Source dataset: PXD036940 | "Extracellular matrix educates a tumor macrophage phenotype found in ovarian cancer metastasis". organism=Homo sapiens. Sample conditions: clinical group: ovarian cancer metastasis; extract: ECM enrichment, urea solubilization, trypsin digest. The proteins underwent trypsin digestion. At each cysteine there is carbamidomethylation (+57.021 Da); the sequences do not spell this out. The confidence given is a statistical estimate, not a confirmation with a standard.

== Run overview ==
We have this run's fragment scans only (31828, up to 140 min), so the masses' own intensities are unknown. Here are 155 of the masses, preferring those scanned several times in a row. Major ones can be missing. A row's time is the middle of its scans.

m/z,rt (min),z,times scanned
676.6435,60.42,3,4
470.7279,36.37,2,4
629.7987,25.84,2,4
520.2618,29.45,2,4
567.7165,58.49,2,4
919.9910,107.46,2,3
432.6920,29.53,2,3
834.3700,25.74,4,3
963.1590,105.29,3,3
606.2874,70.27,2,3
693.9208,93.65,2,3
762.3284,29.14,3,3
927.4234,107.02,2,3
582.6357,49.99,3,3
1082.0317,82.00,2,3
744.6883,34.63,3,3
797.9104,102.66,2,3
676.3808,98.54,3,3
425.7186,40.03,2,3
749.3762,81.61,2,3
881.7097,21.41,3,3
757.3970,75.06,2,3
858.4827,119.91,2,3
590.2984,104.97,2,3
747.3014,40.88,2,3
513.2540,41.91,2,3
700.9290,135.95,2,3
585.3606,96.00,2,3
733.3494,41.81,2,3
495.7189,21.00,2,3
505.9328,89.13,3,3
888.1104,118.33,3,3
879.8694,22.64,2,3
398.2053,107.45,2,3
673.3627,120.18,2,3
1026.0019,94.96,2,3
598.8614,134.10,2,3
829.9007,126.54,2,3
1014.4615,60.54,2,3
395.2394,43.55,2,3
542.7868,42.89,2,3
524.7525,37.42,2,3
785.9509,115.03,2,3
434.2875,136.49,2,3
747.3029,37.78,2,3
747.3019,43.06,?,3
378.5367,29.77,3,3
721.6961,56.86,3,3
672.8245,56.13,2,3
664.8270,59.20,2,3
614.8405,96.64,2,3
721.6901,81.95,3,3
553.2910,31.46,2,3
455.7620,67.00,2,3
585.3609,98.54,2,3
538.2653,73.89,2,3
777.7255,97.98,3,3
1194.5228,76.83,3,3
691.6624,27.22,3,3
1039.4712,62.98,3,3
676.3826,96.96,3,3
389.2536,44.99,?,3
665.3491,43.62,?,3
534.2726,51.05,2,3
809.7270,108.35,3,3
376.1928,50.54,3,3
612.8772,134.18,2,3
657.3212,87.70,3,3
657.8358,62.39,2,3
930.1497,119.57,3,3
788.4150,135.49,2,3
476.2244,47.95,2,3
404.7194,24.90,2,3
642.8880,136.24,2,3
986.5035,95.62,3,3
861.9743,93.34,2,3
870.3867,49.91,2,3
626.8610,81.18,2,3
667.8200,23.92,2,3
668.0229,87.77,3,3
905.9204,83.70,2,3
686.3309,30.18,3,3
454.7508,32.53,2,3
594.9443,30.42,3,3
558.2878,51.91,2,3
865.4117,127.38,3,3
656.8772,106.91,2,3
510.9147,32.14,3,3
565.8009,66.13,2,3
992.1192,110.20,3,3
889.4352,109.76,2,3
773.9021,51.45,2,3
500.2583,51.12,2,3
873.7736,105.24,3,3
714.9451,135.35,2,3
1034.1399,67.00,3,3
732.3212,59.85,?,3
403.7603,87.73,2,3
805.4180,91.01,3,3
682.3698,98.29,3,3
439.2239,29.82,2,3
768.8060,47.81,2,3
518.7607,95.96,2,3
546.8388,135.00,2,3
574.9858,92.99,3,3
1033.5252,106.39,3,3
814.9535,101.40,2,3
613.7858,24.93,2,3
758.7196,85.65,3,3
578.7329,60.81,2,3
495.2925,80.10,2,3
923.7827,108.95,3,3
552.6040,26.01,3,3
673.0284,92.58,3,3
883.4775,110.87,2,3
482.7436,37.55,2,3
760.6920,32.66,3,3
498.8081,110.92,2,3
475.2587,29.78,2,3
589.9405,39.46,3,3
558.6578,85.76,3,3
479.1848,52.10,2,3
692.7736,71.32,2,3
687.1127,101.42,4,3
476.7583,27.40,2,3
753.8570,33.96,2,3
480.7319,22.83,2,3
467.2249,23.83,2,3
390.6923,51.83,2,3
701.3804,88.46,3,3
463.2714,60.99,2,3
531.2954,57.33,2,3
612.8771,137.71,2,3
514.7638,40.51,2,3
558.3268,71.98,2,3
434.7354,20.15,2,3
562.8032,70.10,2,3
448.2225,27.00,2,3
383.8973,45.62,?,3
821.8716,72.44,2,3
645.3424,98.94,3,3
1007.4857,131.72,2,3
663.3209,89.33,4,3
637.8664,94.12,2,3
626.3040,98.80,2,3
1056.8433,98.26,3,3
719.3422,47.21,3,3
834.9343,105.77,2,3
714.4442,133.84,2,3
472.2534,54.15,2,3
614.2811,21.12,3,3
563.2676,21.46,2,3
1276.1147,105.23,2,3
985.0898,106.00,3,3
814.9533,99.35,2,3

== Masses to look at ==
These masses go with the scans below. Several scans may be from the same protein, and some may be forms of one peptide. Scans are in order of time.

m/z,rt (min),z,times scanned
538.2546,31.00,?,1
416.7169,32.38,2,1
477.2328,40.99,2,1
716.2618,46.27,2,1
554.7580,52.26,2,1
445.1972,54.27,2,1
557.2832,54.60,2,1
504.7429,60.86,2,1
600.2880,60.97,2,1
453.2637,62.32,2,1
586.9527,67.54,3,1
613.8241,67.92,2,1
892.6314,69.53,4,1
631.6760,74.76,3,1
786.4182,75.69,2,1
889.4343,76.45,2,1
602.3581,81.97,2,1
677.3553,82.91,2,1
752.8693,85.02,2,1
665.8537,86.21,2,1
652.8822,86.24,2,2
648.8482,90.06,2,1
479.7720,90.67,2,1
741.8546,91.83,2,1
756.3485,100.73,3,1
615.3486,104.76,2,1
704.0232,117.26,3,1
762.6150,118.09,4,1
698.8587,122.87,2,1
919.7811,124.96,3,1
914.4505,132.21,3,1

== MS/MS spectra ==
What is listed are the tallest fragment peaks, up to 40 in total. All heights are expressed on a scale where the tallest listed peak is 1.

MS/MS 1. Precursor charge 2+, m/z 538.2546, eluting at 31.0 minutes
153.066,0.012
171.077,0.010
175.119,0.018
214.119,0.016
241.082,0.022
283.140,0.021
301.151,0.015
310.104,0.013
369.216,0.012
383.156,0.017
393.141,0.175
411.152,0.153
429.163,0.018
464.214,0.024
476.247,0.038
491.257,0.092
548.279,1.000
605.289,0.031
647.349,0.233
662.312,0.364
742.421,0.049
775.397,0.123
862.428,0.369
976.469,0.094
Peak assignments:
548.279  y6
647.349  y7
411.152  b4-H2O
491.257  y5
241.082  b2
429.163  b4
175.119  y1
214.119  int VGG
310.104  b3-H2O
Hits:
1) [-17.0265]-QESTVGGGTTR 99%
Protein: Collagen alpha-1(XIV) chain (COL14A1, Q05707)

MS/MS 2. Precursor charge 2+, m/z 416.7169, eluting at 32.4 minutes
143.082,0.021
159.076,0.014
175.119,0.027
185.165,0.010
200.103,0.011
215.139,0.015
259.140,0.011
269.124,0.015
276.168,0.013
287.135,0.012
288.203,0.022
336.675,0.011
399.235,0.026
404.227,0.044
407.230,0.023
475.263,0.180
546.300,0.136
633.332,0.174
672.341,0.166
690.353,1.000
Peak assignments:
690.353  y7
475.263  y4
633.332  y6
672.341  y7-H2O
546.300  y5
404.227  y3
175.119  y1
143.082  b1
269.124  b3-H2O
159.076  int SA
276.168  y2
287.135  b3
200.103  b2
336.675  y7-H2O^2+
259.140  a3
Hits:
1) [+43.0058]-VGSAAQTR 85%
Protein: ATP synthase F(1) complex subunit alpha, mitochondrial (ATP5F1A, P25705)

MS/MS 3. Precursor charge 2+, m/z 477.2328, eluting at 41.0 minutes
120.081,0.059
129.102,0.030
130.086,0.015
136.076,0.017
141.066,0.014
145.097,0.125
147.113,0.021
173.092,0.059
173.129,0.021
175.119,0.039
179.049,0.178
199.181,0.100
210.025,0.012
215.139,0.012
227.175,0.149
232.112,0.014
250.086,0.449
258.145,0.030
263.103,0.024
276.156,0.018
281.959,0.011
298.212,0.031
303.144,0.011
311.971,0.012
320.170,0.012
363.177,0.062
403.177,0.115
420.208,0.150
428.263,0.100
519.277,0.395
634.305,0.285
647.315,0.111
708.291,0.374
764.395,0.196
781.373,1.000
Peak assignments:
781.373  y7
519.277  y5
634.305  y6
420.208  y4
145.097  a2
173.092  b2
120.081  Imm-F
129.102  y1-H2O
258.145  y2-H2O
263.103  int FD
147.113  y1
276.156  y2
130.086  y1-NH3
Hits:
1) TAFDVGSEK 99%
Protein: Collagen alpha-1(XIV) chain (COL14A1, Q05707)

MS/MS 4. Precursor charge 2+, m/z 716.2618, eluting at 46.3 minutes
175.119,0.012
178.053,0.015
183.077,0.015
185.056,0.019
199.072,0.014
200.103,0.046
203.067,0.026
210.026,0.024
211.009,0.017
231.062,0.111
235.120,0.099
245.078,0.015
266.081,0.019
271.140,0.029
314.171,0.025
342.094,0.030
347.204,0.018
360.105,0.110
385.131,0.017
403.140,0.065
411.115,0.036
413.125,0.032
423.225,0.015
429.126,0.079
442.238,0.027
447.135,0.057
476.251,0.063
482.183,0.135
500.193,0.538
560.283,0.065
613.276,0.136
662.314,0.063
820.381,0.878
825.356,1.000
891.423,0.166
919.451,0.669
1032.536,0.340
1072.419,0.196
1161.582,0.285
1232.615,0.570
Peak assignments:
825.356  y7
500.193  y4
1072.419  y9
613.276  y5
482.183  y4-H2O
231.062  b2
360.105  b3
235.120  int PH
429.126  b4-H2O
560.283  int PDLPH
403.140  y3
447.135  b4
342.094  b3-H2O
203.067  a2
266.081  y2
385.131  y3-H2O
245.078  int DE
423.225  int PDLP
Hits:
1) DDESCPDLPHSC 99%
Protein: Collagen alpha-1(XIV) chain (COL14A1, Q05707)

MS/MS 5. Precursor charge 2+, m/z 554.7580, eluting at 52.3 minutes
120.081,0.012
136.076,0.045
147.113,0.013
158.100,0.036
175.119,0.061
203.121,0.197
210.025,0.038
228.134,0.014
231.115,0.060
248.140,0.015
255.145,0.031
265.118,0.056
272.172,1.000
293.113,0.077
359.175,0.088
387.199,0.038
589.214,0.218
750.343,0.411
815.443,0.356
Peak assignments:
272.172  y2
750.343  y6
203.121  a2
359.175  b3
175.119  y1
231.115  b2
387.199  y3
255.145  y2-NH3
228.134  int VQ
120.081  Imm-F
Hits:
1) MVQFTDDPR 99%
Protein: Collagen alpha-1(XIV) chain (COL14A1, Q05707)

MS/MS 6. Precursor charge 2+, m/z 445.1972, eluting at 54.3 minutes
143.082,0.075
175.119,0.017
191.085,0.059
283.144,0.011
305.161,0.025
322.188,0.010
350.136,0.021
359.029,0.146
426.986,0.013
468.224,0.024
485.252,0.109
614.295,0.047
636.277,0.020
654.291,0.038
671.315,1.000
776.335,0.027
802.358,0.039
Peak assignments:
671.315  y5
485.252  y3
191.085  a2
614.295  y4
802.358  y6
654.291  y5-NH3
305.161  y2-NH3
468.224  y3-NH3
350.136  int GEY
175.119  y1
322.188  y2
Hits:
1) SMGEYFR 99%
Protein: ATP synthase F(1) complex subunit alpha, mitochondrial (ATP5F1A, P25705)

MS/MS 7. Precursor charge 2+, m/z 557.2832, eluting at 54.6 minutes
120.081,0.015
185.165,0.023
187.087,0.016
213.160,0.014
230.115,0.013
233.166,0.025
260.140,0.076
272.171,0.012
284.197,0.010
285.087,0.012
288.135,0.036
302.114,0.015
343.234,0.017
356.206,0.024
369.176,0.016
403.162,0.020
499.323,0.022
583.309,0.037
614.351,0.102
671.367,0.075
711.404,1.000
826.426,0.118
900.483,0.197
Peak assignments:
711.404  y7
826.426  y8
614.351  y6
260.140  a2
288.135  b2
356.206  y7^2+
403.162  b3
343.234  y3
369.176  int PPSS
302.114  int WD
Hits:
1) TWDPPSSPVK 80%
Protein: Collagen alpha-1(XIV) chain (COL14A1, Q05707), if the peptide is right

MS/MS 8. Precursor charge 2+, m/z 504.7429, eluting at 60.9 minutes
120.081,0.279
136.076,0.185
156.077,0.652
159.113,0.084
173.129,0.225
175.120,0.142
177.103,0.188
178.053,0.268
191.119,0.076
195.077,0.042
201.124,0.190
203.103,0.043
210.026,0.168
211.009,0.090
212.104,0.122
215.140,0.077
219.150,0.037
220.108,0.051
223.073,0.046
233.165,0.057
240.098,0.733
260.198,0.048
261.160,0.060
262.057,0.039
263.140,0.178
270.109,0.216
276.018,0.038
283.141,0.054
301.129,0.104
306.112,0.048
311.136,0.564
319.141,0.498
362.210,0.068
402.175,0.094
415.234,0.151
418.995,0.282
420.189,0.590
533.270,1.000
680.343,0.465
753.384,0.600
Peak assignments:
533.270  y4
240.098  b2-H2O
156.077  y1
420.189  y3
311.136  b3-H2O
319.141  y2
680.343  y5
120.081  Imm-F
136.076  Imm-Y
301.129  y2-H2O
402.175  y3-H2O
215.140  int LT
362.210  int FLT
261.160  int FL
233.165  int FL-CO
Hits:
1) EQAFLTYH 99%
Protein: Macrophage mannose receptor 1 (MRC1, P22897)

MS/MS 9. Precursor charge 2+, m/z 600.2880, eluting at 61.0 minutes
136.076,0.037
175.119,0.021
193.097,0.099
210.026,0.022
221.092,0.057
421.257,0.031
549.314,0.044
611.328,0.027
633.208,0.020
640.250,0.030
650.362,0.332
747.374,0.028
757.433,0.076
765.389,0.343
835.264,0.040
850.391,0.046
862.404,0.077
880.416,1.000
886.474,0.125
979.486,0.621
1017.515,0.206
Peak assignments:
880.416  y7
979.486  y8
765.389  y6
650.362  y5
193.097  a2
862.404  y7-H2O
221.092  b2
549.314  y4
136.076  Imm-Y
421.257  y3
747.374  y6-H2O
175.119  y1
Hits:
1) GYVDDTQFVR 99%
Protein: HLA class I histocompatibility antigen, A alpha chain (HLA-A, P04439) (or a close relative)

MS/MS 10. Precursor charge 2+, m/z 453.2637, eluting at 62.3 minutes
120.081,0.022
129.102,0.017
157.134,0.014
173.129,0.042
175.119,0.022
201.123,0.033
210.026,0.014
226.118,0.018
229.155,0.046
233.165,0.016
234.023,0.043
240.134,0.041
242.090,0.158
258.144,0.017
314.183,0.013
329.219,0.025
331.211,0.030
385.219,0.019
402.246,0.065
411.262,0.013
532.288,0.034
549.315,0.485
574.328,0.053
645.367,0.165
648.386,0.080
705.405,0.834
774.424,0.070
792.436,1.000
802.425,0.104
Peak assignments:
792.436  y8
705.405  y7
549.315  y5
648.386  y6
774.424  y8-H2O
402.246  y4
173.129  a2
240.134  b3-H2O
532.288  y5-NH3
201.123  b2
331.211  y3
175.119  y1
120.081  Imm-F
385.219  y4-NH3
258.144  b3
314.183  y3-NH3
Hits:
1) LSGVFAGVR 99%
Protein: Hormone-sensitive lipase (LIPE, Q05469)

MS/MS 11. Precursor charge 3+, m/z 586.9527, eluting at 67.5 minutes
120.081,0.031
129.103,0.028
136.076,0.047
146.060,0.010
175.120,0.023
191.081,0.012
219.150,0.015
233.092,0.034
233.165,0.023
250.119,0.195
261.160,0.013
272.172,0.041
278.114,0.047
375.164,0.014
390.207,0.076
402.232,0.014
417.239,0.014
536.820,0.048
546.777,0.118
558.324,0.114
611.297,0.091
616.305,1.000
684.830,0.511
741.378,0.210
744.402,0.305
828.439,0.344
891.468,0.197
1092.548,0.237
Peak assignments:
616.305  y6
684.830  y12^2+
744.402  y7
1092.548  y10
741.378  y13^2+
891.468  y8
250.119  a2
546.777  y10^2+
611.297  y11^2+
390.207  y4
136.076  Imm-Y
278.114  b2
120.081  Imm-F
233.165  int IF-CO
175.120  y1
261.160  int IF
Hits:
1) NYIFENSFKPEAGSR 99%
Protein: Collagen alpha-1(XIV) chain (COL14A1, Q05707)

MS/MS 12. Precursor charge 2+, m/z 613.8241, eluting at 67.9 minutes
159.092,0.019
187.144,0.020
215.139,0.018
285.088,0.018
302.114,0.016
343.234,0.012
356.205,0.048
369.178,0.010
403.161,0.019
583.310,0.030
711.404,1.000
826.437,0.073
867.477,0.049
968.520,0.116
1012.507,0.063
Peak assignments:
711.404  y7
826.437  y8
1012.507  y9
356.205  y7^2+
187.144  a2
159.092  Imm-W
403.161  int TWD
215.139  b2
302.114  int WD
343.234  y3
369.178  int PPSS
Hits:
1) ITWDPPSSPVK 90%
Protein: Collagen alpha-1(XIV) chain (COL14A1, Q05707)

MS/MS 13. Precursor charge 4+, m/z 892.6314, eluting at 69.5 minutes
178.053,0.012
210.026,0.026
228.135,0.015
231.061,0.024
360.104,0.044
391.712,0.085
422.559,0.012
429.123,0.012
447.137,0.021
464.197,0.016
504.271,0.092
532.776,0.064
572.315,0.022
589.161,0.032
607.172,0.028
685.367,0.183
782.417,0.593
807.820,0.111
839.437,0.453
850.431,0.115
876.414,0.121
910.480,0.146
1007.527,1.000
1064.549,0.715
Peak assignments:
1007.527  y11
1064.549  y12
782.417  y8
839.437  y9
685.367  y7
910.480  y10
504.271  y11^2+
391.712  y8^2+
532.776  y12^2+
360.104  b3
589.161  b5-H2O
607.172  b5
231.061  b2
572.315  y6
447.137  b4
429.123  b4-H2O
Hits:
1) DDESCPDLPHSCSCSETNEVALGPAGPP[+15.9949]GGP[+15.9949]GLR 40%
Protein: Collagen alpha-1(XIV) chain (COL14A1, Q05707), if the peptide is right

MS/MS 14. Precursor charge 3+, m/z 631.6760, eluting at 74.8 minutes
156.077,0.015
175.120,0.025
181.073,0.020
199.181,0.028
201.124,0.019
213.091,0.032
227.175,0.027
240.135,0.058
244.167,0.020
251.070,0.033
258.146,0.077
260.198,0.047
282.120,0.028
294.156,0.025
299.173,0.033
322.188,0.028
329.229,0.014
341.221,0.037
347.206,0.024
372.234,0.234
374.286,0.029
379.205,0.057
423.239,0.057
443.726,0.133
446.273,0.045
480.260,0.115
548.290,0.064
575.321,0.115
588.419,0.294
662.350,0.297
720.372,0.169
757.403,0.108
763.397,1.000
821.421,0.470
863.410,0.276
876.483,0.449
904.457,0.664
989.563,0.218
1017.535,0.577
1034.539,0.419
Peak assignments:
763.397  y7
904.457  b9
1017.535  b10
876.483  y8
662.350  y6
989.563  y9
443.726  b9-H2O^2+
480.260  b5
575.321  y5
757.403  b8-H2O
379.205  b8-H2O^2+
423.239  b4
446.273  y4
322.188  b3
199.181  int LI-CO
227.175  int LI
175.120  y1
347.206  y3
201.124  int VT
Hits:
1) HAITGPPTELITSEVTAR 99%
Protein: Collagen alpha-1(XIV) chain (COL14A1, Q05707)

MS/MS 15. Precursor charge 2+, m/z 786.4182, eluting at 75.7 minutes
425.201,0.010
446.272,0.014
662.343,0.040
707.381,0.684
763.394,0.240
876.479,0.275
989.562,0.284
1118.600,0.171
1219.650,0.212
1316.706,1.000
Against scan 14, the neutral mass is about 321.18 Da lighter. The peaks in common include that scan's y4, y6, y7, y8 and y9.
Peak assignments:
1316.706  y12
707.381  y13^2+
989.562  y9
876.479  y8
763.394  y7
1219.650  y11
1118.600  y10
662.343  y6
446.272  y4
425.201  int PPTE
Hits:
1) TGPPTELITSEVTAR 99%
Protein: Collagen alpha-1(XIV) chain (COL14A1, Q05707)

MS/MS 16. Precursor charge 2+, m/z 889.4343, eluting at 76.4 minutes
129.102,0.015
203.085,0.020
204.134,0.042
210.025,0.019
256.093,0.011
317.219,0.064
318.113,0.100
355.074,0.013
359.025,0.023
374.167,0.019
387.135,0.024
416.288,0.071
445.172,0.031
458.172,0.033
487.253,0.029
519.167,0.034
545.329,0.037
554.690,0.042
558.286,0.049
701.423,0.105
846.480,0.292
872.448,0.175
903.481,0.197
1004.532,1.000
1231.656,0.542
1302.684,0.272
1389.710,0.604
Peak assignments:
1004.532  y10
1389.710  y14
1231.656  y12
1302.684  y13
903.481  y9
701.423  y7
318.113  b3
416.288  y4
317.219  y3
204.134  y2
545.329  y5
458.172  b5-H2O
203.085  b2
129.102  y1-H2O
Hits:
1) AMN[+0.9840]ASANITSDGVEVLGK 90%
Protein: Collagen alpha-1(XIV) chain (COL14A1, Q05707)

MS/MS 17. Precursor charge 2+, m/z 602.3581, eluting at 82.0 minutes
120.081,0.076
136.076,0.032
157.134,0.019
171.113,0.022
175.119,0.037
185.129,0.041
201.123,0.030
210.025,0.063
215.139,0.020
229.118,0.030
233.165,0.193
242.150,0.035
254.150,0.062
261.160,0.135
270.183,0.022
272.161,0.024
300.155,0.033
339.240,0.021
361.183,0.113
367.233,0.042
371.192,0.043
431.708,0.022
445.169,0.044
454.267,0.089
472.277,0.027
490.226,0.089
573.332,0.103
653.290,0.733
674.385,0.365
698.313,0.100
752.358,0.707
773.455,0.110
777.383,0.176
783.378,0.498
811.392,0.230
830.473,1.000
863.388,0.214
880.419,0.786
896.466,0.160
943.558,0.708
Peak assignments:
830.473  y8
943.558  y9
674.385  y6
233.165  a2
261.160  b2
773.455  y7
573.332  y5
120.081  Imm-F
201.123  y2-NH3
472.277  y9^2+
270.183  int LGV
Hits:
1) LFLGVTNLQAK 99%
Protein: Collagen alpha-1(XIV) chain (COL14A1, Q05707)

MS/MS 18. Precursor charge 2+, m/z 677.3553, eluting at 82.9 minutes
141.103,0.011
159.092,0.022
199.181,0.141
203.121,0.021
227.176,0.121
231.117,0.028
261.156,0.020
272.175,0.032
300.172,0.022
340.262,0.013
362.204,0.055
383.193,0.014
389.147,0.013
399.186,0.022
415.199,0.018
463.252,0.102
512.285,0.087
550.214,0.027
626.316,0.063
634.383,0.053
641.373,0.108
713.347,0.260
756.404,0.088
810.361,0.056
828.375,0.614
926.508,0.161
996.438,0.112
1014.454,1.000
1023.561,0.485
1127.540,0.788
Peak assignments:
1014.454  y8
1127.540  y9
828.375  y7
713.347  y6
199.181  a2
227.176  b2
996.438  y8-H2O
641.373  b5
463.252  y4
626.316  y5
810.361  y7-H2O
362.204  y3
272.175  int IW-CO
159.092  Imm-W
300.172  int IW
261.156  y2
415.199  int IWD
389.147  int WDS
340.262  b3
Hits:
1) LIIWDSYTTNK 99%
Protein: Guanine nucleotide-binding protein G(I)/G(S)/G(T) subunit beta-1 (GNB1, P62873) (or a close relative)

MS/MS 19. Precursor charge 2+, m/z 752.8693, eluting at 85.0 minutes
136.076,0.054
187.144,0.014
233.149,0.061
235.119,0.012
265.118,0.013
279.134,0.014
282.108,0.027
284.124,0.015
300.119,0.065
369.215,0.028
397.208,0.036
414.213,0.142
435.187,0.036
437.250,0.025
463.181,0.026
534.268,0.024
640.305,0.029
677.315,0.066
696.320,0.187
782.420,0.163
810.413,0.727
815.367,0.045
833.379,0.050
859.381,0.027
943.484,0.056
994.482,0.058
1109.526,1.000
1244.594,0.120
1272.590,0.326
Peak assignments:
1109.526  b10
810.413  b7
1272.590  b11
782.420  a7
414.213  b3
1244.594  a11
677.315  y6-H2O
300.119  int PSD
233.149  y2
136.076  Imm-Y
397.208  int PEGL
640.305  b5
282.108  int PSD-H2O
463.181  int PSDY
284.124  int PEG
265.118  int YT
235.119  int HP
Hits:
1) YLHPEGLPSDYTI 99%
Protein: Collagen alpha-1(XIV) chain (COL14A1, Q05707)

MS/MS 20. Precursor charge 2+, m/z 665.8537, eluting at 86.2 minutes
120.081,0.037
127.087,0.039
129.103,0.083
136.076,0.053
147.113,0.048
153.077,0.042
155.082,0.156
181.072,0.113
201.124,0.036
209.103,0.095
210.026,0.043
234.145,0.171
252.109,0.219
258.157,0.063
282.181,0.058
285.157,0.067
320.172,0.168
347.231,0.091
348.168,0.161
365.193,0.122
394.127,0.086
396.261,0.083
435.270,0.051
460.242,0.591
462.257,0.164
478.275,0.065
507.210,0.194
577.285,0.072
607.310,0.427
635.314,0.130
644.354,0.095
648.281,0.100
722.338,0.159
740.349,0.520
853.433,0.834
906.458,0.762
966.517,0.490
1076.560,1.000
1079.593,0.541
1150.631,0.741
Peak assignments:
853.433  y7
1150.631  y10
1079.593  y9
740.349  y6
966.517  y8
252.109  b2
507.210  int IYDD
234.145  y2
462.257  y4
722.338  y6-H2O
365.193  b3
181.072  b1
347.231  y3
394.127  int YDD
129.103  y1-H2O
577.285  y5
478.275  b4
136.076  Imm-Y
147.113  y1
153.077  a1
201.124  int LS
Hits:
1) [+43.0058]-HALIIYDDLSK 90%
Protein: ATP synthase F(1) complex subunit alpha, mitochondrial (ATP5F1A, P25705)

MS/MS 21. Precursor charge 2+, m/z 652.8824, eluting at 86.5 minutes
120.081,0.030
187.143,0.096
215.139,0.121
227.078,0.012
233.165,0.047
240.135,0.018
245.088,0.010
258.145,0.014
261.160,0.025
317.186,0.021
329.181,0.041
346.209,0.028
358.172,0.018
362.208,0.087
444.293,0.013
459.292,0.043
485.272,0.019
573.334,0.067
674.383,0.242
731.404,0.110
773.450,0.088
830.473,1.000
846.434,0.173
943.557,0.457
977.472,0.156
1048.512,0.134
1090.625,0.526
Compared with scan 17, the neutral mass is about 101.05 Da heavier. Shared peaks include scan 17's y5, y6, y7, y8 and y9. Moved by the same mass: that scan's b2 to 362.208 (b3 here).
Peak assignments:
830.473  y8
1090.625  y10
943.557  y9
674.383  y6
215.139  b2
187.143  a2
773.450  y7
362.208  b3
573.334  y5
233.165  int LF-CO
459.292  y4
329.181  y3-NH3
120.081  Imm-F
346.209  y3
261.160  int LF
240.135  int GVT-H2O
258.145  int GVT
Hits:
1) TLFLGVTNLQAK 99%
Protein: Collagen alpha-1(XIV) chain (COL14A1, Q05707)

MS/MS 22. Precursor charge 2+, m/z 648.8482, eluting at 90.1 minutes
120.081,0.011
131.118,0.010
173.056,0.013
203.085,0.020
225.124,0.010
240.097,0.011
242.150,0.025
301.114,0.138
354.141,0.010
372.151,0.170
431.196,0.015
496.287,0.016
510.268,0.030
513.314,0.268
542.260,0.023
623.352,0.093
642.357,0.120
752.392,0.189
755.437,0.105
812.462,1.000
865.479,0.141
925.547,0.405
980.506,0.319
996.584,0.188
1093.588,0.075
Peak assignments:
812.462  y8
925.547  y9
513.314  y5
996.584  y10
372.151  b3
301.114  b2
642.357  y6
755.437  y7
242.150  int ALG
542.260  b5
496.287  y5-NH3
173.056  b1
354.141  b3-H2O
Hits:
1) [+43.0058]-EQALGLEPALGR 90%
Protein: Hormone-sensitive lipase (LIPE, Q05469)

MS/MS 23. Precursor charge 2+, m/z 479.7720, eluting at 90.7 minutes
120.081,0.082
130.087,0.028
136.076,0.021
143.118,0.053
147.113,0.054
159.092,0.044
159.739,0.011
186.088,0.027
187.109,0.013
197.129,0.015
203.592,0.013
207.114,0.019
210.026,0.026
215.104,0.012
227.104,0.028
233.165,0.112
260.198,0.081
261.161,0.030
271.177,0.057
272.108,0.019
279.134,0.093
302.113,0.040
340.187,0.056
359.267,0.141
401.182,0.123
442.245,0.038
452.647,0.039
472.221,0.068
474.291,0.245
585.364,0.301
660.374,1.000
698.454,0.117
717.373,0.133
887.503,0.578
Peak assignments:
660.374  y5
887.503  y8
474.291  y4
359.267  y3
401.182  int WDV
260.198  y2
472.221  int GLWD
147.113  y1
159.092  Imm-W
302.113  int WD
130.087  y1-NH3
186.088  b3
187.109  int DV-CO
215.104  int DV
Hits:
1) AGGLWDVLK 99%
Protein: Macrophage mannose receptor 1 (MRC1, P22897)

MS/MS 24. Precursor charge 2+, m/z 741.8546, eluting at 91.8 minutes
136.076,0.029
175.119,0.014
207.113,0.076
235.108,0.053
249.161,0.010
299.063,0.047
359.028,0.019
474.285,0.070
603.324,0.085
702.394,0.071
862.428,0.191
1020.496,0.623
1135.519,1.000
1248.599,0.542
Peak assignments:
1135.519  y9
1020.496  y8
1248.599  y10
862.428  y6
603.324  y4
207.113  a2
702.394  y5
474.285  y3
235.108  b2
136.076  Imm-Y
175.119  y1
Hits:
1) AYLDGTCVEWLR 99%
Protein: HLA class I histocompatibility antigen, A alpha chain (HLA-A, P04439)

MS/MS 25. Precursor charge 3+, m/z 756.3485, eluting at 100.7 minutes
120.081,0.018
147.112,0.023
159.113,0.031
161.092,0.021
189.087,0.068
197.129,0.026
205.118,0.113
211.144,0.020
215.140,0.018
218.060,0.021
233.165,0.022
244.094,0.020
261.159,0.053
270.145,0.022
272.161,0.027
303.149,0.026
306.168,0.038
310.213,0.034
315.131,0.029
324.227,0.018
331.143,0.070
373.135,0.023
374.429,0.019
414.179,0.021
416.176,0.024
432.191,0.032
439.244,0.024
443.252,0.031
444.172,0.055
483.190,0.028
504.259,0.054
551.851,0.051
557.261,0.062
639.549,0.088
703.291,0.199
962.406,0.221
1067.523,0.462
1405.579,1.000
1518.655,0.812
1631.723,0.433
Peak assignments:
1405.579  b12
1518.655  b13
1631.723  b14
703.291  b12^2+
205.118  y2
331.143  int ICG
189.087  int TS
557.261  b5
444.172  b4
306.168  y3
432.191  int CGIT
315.131  b3
483.190  int MTYS
272.161  int GIT
197.129  int IT-H2O
416.176  a4
373.135  int DQE
161.092  int TS-CO
218.060  int CG
244.094  int DQ
215.140  int IT
Hits:
1) ADQELMTYSHDNIICGITSV 90%
Protein: Guanine nucleotide-binding protein G(I)/G(S)/G(T) subunit beta-1 (GNB1, P62873)

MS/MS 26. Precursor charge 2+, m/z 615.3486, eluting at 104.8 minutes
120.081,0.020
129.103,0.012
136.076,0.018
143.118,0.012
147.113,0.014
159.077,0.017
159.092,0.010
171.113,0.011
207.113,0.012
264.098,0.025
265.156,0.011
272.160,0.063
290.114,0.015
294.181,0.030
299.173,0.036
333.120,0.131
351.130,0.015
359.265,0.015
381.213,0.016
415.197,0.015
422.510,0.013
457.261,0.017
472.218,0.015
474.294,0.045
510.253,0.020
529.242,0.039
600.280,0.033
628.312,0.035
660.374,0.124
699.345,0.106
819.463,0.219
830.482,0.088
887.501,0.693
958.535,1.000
Relative to scan 23, this peptide measures about 271.15 Da heavier. Shared peaks include scan 23's y1, y3, y4, y5 and y8.
Peak assignments:
958.535  y9
887.501  y8
660.374  y5
830.482  y7
272.160  b3
474.294  y4
159.077  b2
457.261  y4-NH3
415.197  int LWD
359.265  y3
472.218  int GLWD
147.113  y1
129.103  y1-H2O
143.118  int GI-CO
171.113  int GI
159.092  Imm-W
Hits:
1) TGIAGGLWDVLK 99%
Protein: Macrophage mannose receptor 1 (MRC1, P22897)
Likely co-fragmented peptide: QGLLPVLESFK, 2+, precursor 615.86. Ions: y2 294.181, b3 299.173, y3 381.213, y4 510.253, y7 819.463

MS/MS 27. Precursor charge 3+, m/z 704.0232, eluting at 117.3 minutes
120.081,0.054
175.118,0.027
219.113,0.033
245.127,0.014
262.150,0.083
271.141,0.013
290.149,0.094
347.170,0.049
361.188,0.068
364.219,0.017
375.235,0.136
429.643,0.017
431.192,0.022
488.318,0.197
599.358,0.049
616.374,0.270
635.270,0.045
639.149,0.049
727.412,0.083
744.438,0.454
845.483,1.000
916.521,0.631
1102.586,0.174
Peak assignments:
845.483  y7
916.521  y8
744.438  y6
616.374  y5
488.318  y4
1102.586  y10
375.235  y3
290.149  b3
727.412  y6-NH3
262.150  y2
361.188  b4
120.081  Imm-F
599.358  y5-NH3
347.170  int FAQ
219.113  int AF
175.118  y1
245.127  y2-NH3
Hits:
1) AAFAQFGSDLDAATQQLLSR 99%
Protein: ATP synthase F(1) complex subunit alpha, mitochondrial (ATP5F1A, P25705)

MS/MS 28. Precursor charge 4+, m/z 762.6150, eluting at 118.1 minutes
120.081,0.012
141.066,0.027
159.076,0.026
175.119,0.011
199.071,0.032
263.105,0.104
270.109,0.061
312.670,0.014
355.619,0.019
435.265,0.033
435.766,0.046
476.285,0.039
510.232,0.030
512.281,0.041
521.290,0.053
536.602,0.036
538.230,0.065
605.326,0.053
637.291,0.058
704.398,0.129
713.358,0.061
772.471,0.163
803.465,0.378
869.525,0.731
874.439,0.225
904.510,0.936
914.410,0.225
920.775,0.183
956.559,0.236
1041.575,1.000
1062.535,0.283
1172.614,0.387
Peak assignments:
1041.575  y9
904.510  y8
1172.614  y10
803.465  y7
1062.535  y18^2+
874.439  y15^2+
920.775  y24^3+
704.398  y6
263.105  int FD
538.230  int PDSTH
270.109  b3-H2O
637.291  int PDSTHV
521.290  y9^2+
605.326  y5
512.281  y9-H2O^2+
476.285  y4
141.066  b2-H2O
159.076  b2
120.081  Imm-F
175.119  y1
Hits:
1) ASEPDSTHVYNVAEFDLMHTVVESLTR 90%
Protein: Collagen alpha-1(XIV) chain (COL14A1, Q05707)

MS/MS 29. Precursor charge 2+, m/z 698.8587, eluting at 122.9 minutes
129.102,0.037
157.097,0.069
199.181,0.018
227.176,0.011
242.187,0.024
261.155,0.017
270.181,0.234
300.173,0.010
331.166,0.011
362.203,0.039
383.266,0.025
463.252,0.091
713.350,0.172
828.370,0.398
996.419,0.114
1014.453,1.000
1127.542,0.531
Against scan 18, this peptide measures about 43.01 Da heavier. The peaks in common include that scan's y2, y3, y4, y6, y7, y8 and y9. Shifted by that mass: scan 18's b2 to 270.181, b3 to 383.266.
Peak assignments:
1014.453  y8
1127.542  y9
828.370  y7
270.181  b2
713.350  y6
463.252  y4
157.097  b1
362.203  y3
129.102  a1
383.266  b3
242.187  a2
199.181  int II-CO
261.155  y2
227.176  int II
300.173  int IW
Hits:
1) [+43.0058]-LIIWDSYTTNK 85%
Protein: Guanine nucleotide-binding protein G(I)/G(S)/G(T) subunit beta-1 (GNB1, P62873) (or a close relative)

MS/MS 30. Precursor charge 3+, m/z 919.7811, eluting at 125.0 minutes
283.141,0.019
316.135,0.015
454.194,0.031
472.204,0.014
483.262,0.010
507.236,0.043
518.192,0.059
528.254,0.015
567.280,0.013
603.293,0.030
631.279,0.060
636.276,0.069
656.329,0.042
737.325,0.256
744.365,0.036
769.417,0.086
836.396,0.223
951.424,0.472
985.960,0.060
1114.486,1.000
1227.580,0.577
Peak assignments:
1114.486  y9
1227.580  y10
951.424  y8
737.325  y6
836.396  y7
769.417  b8-H2O
636.276  y5
631.279  int PM[+15.9949]ASDL
985.960  y17^2+
518.192  int PM[+15.9949]ASD
507.236  y4
656.329  b7-H2O
603.293  b6
316.135  int PM[+15.9949]A
472.204  b5-H2O
Hits:
1) GTETTLALPM[+15.9949]ASDLLLYDVTENSMR 90%
Protein: Collagen alpha-1(XIV) chain (COL14A1, Q05707)

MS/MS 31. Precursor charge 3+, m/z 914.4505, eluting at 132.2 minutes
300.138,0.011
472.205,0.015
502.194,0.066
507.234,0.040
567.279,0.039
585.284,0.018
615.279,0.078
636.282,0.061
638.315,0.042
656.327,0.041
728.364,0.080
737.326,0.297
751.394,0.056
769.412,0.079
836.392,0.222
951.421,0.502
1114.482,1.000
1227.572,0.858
Compared with scan 30, this peptide measures about 15.99 Da lighter. The peaks in common include scan 30's y4, y5, y6, y7, y8, y9 and y10.
Peak assignments:
1114.482  y9
1227.572  y10
951.421  y8
737.326  y6
836.392  y7
769.412  b8-H2O
615.279  int PMASDL
502.194  int PMASD
636.282  y5
656.327  b7-H2O
507.234  y4
585.284  b6-H2O
472.205  b5-H2O
300.138  int PMA
Hits:
1) GTETTLALPMASDLLLYDVTENSMR 90%
Protein: Collagen alpha-1(XIV) chain (COL14A1, Q05707)

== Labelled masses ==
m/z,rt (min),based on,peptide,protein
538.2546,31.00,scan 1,[-17.0265]-QESTVGGGTTR,COL14A1
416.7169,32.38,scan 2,[+43.0058]-VGSAAQTR,ATP5F1A
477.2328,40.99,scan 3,TAFDVGSEK,COL14A1
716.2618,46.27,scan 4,DDESCPDLPHSC,COL14A1
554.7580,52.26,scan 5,MVQFTDDPR,COL14A1
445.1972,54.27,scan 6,SMGEYFR,ATP5F1A
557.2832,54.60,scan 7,TWDPPSSPVK (uncertain),"COL14A1, if the peptide is right"
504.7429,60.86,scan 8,EQAFLTYH,MRC1
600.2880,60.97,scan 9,GYVDDTQFVR,HLA-A (or a close relative)
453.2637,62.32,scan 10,LSGVFAGVR,LIPE
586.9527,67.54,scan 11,NYIFENSFKPEAGSR,COL14A1
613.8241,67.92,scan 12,ITWDPPSSPVK,COL14A1
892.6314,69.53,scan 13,DDESCPDLPHSCSCSETNEVALGPAGPP[+15.9949]GGP[+15.9949]GLR (only a guess),"COL14A1, if the peptide is right"
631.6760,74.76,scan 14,HAITGPPTELITSEVTAR,COL14A1
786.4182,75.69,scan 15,TGPPTELITSEVTAR,COL14A1
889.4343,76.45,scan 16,AMN[+0.9840]ASANITSDGVEVLGK,COL14A1
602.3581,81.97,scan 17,LFLGVTNLQAK,COL14A1
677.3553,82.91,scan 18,LIIWDSYTTNK,GNB1 (or a close relative)
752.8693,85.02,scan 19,YLHPEGLPSDYTI,COL14A1
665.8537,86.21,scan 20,[+43.0058]-HALIIYDDLSK,ATP5F1A
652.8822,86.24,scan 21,TLFLGVTNLQAK,COL14A1
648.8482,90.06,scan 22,[+43.0058]-EQALGLEPALGR,LIPE
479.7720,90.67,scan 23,AGGLWDVLK,MRC1
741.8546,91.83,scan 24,AYLDGTCVEWLR,HLA-A
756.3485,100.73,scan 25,ADQELMTYSHDNIICGITSV,GNB1
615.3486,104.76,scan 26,TGIAGGLWDVLK,MRC1
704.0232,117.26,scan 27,AAFAQFGSDLDAATQQLLSR,ATP5F1A
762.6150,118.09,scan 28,ASEPDSTHVYNVAEFDLMHTVVESLTR,COL14A1
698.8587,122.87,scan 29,[+43.0058]-LIIWDSYTTNK,GNB1 (or a close relative)
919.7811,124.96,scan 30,GTETTLALPM[+15.9949]ASDLLLYDVTENSMR,COL14A1
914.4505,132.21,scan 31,GTETTLALPMASDLLLYDVTENSMR,COL14A1

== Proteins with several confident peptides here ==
- Scans 1, 3, 4, 5, 11, 12, 14, 15, 16, 17, 19, 21, 28, 30 and 31: 14 peptides of Collagen alpha-1(XIV) chain (COL14A1, Q05707). These scans cover residues 186-194, 242-256, 306-332, 350-367, 436-460, 847-857, 917-928, 961-971, 1074-1082, 1276-1288, 1382-1399 and 1440-1451 of its 1796 residues. Scans 7 and 13 may belong here too.
- Scans 2, 6, 20 and 27: 4 peptides of ATP synthase F(1) complex subunit alpha, mitochondrial (ATP5F1A, P25705). These scans cover residues 295-301, 306-316, 417-424 and 444-463 of its 553 residues.
- Scans 8, 23 and 26: 3 peptides of Macrophage mannose receptor 1 (MRC1, P22897). These scans cover residues 605-616 and 992-999 of its 1456 residues.
- Scans 9 and 24: 2 peptides of HLA class I histocompatibility antigen, A alpha chain (HLA-A, P04439). These scans cover residues 50-59 and 182-193 of its 365 residues. 1 of the peptides could also come from a close relative.
- Scans 10 and 22: 2 peptides of Hormone-sensitive lipase (LIPE, Q05469). These scans cover residues 334-354 of its 1076 residues.
- Scans 18, 25 and 29: 2 peptides of Guanine nucleotide-binding protein G(I)/G(S)/G(T) subunit beta-1 (GNB1, P62873). These scans cover residues 79-89 and 257-276 of its 340 residues. 1 of the peptides could also come from a close relative.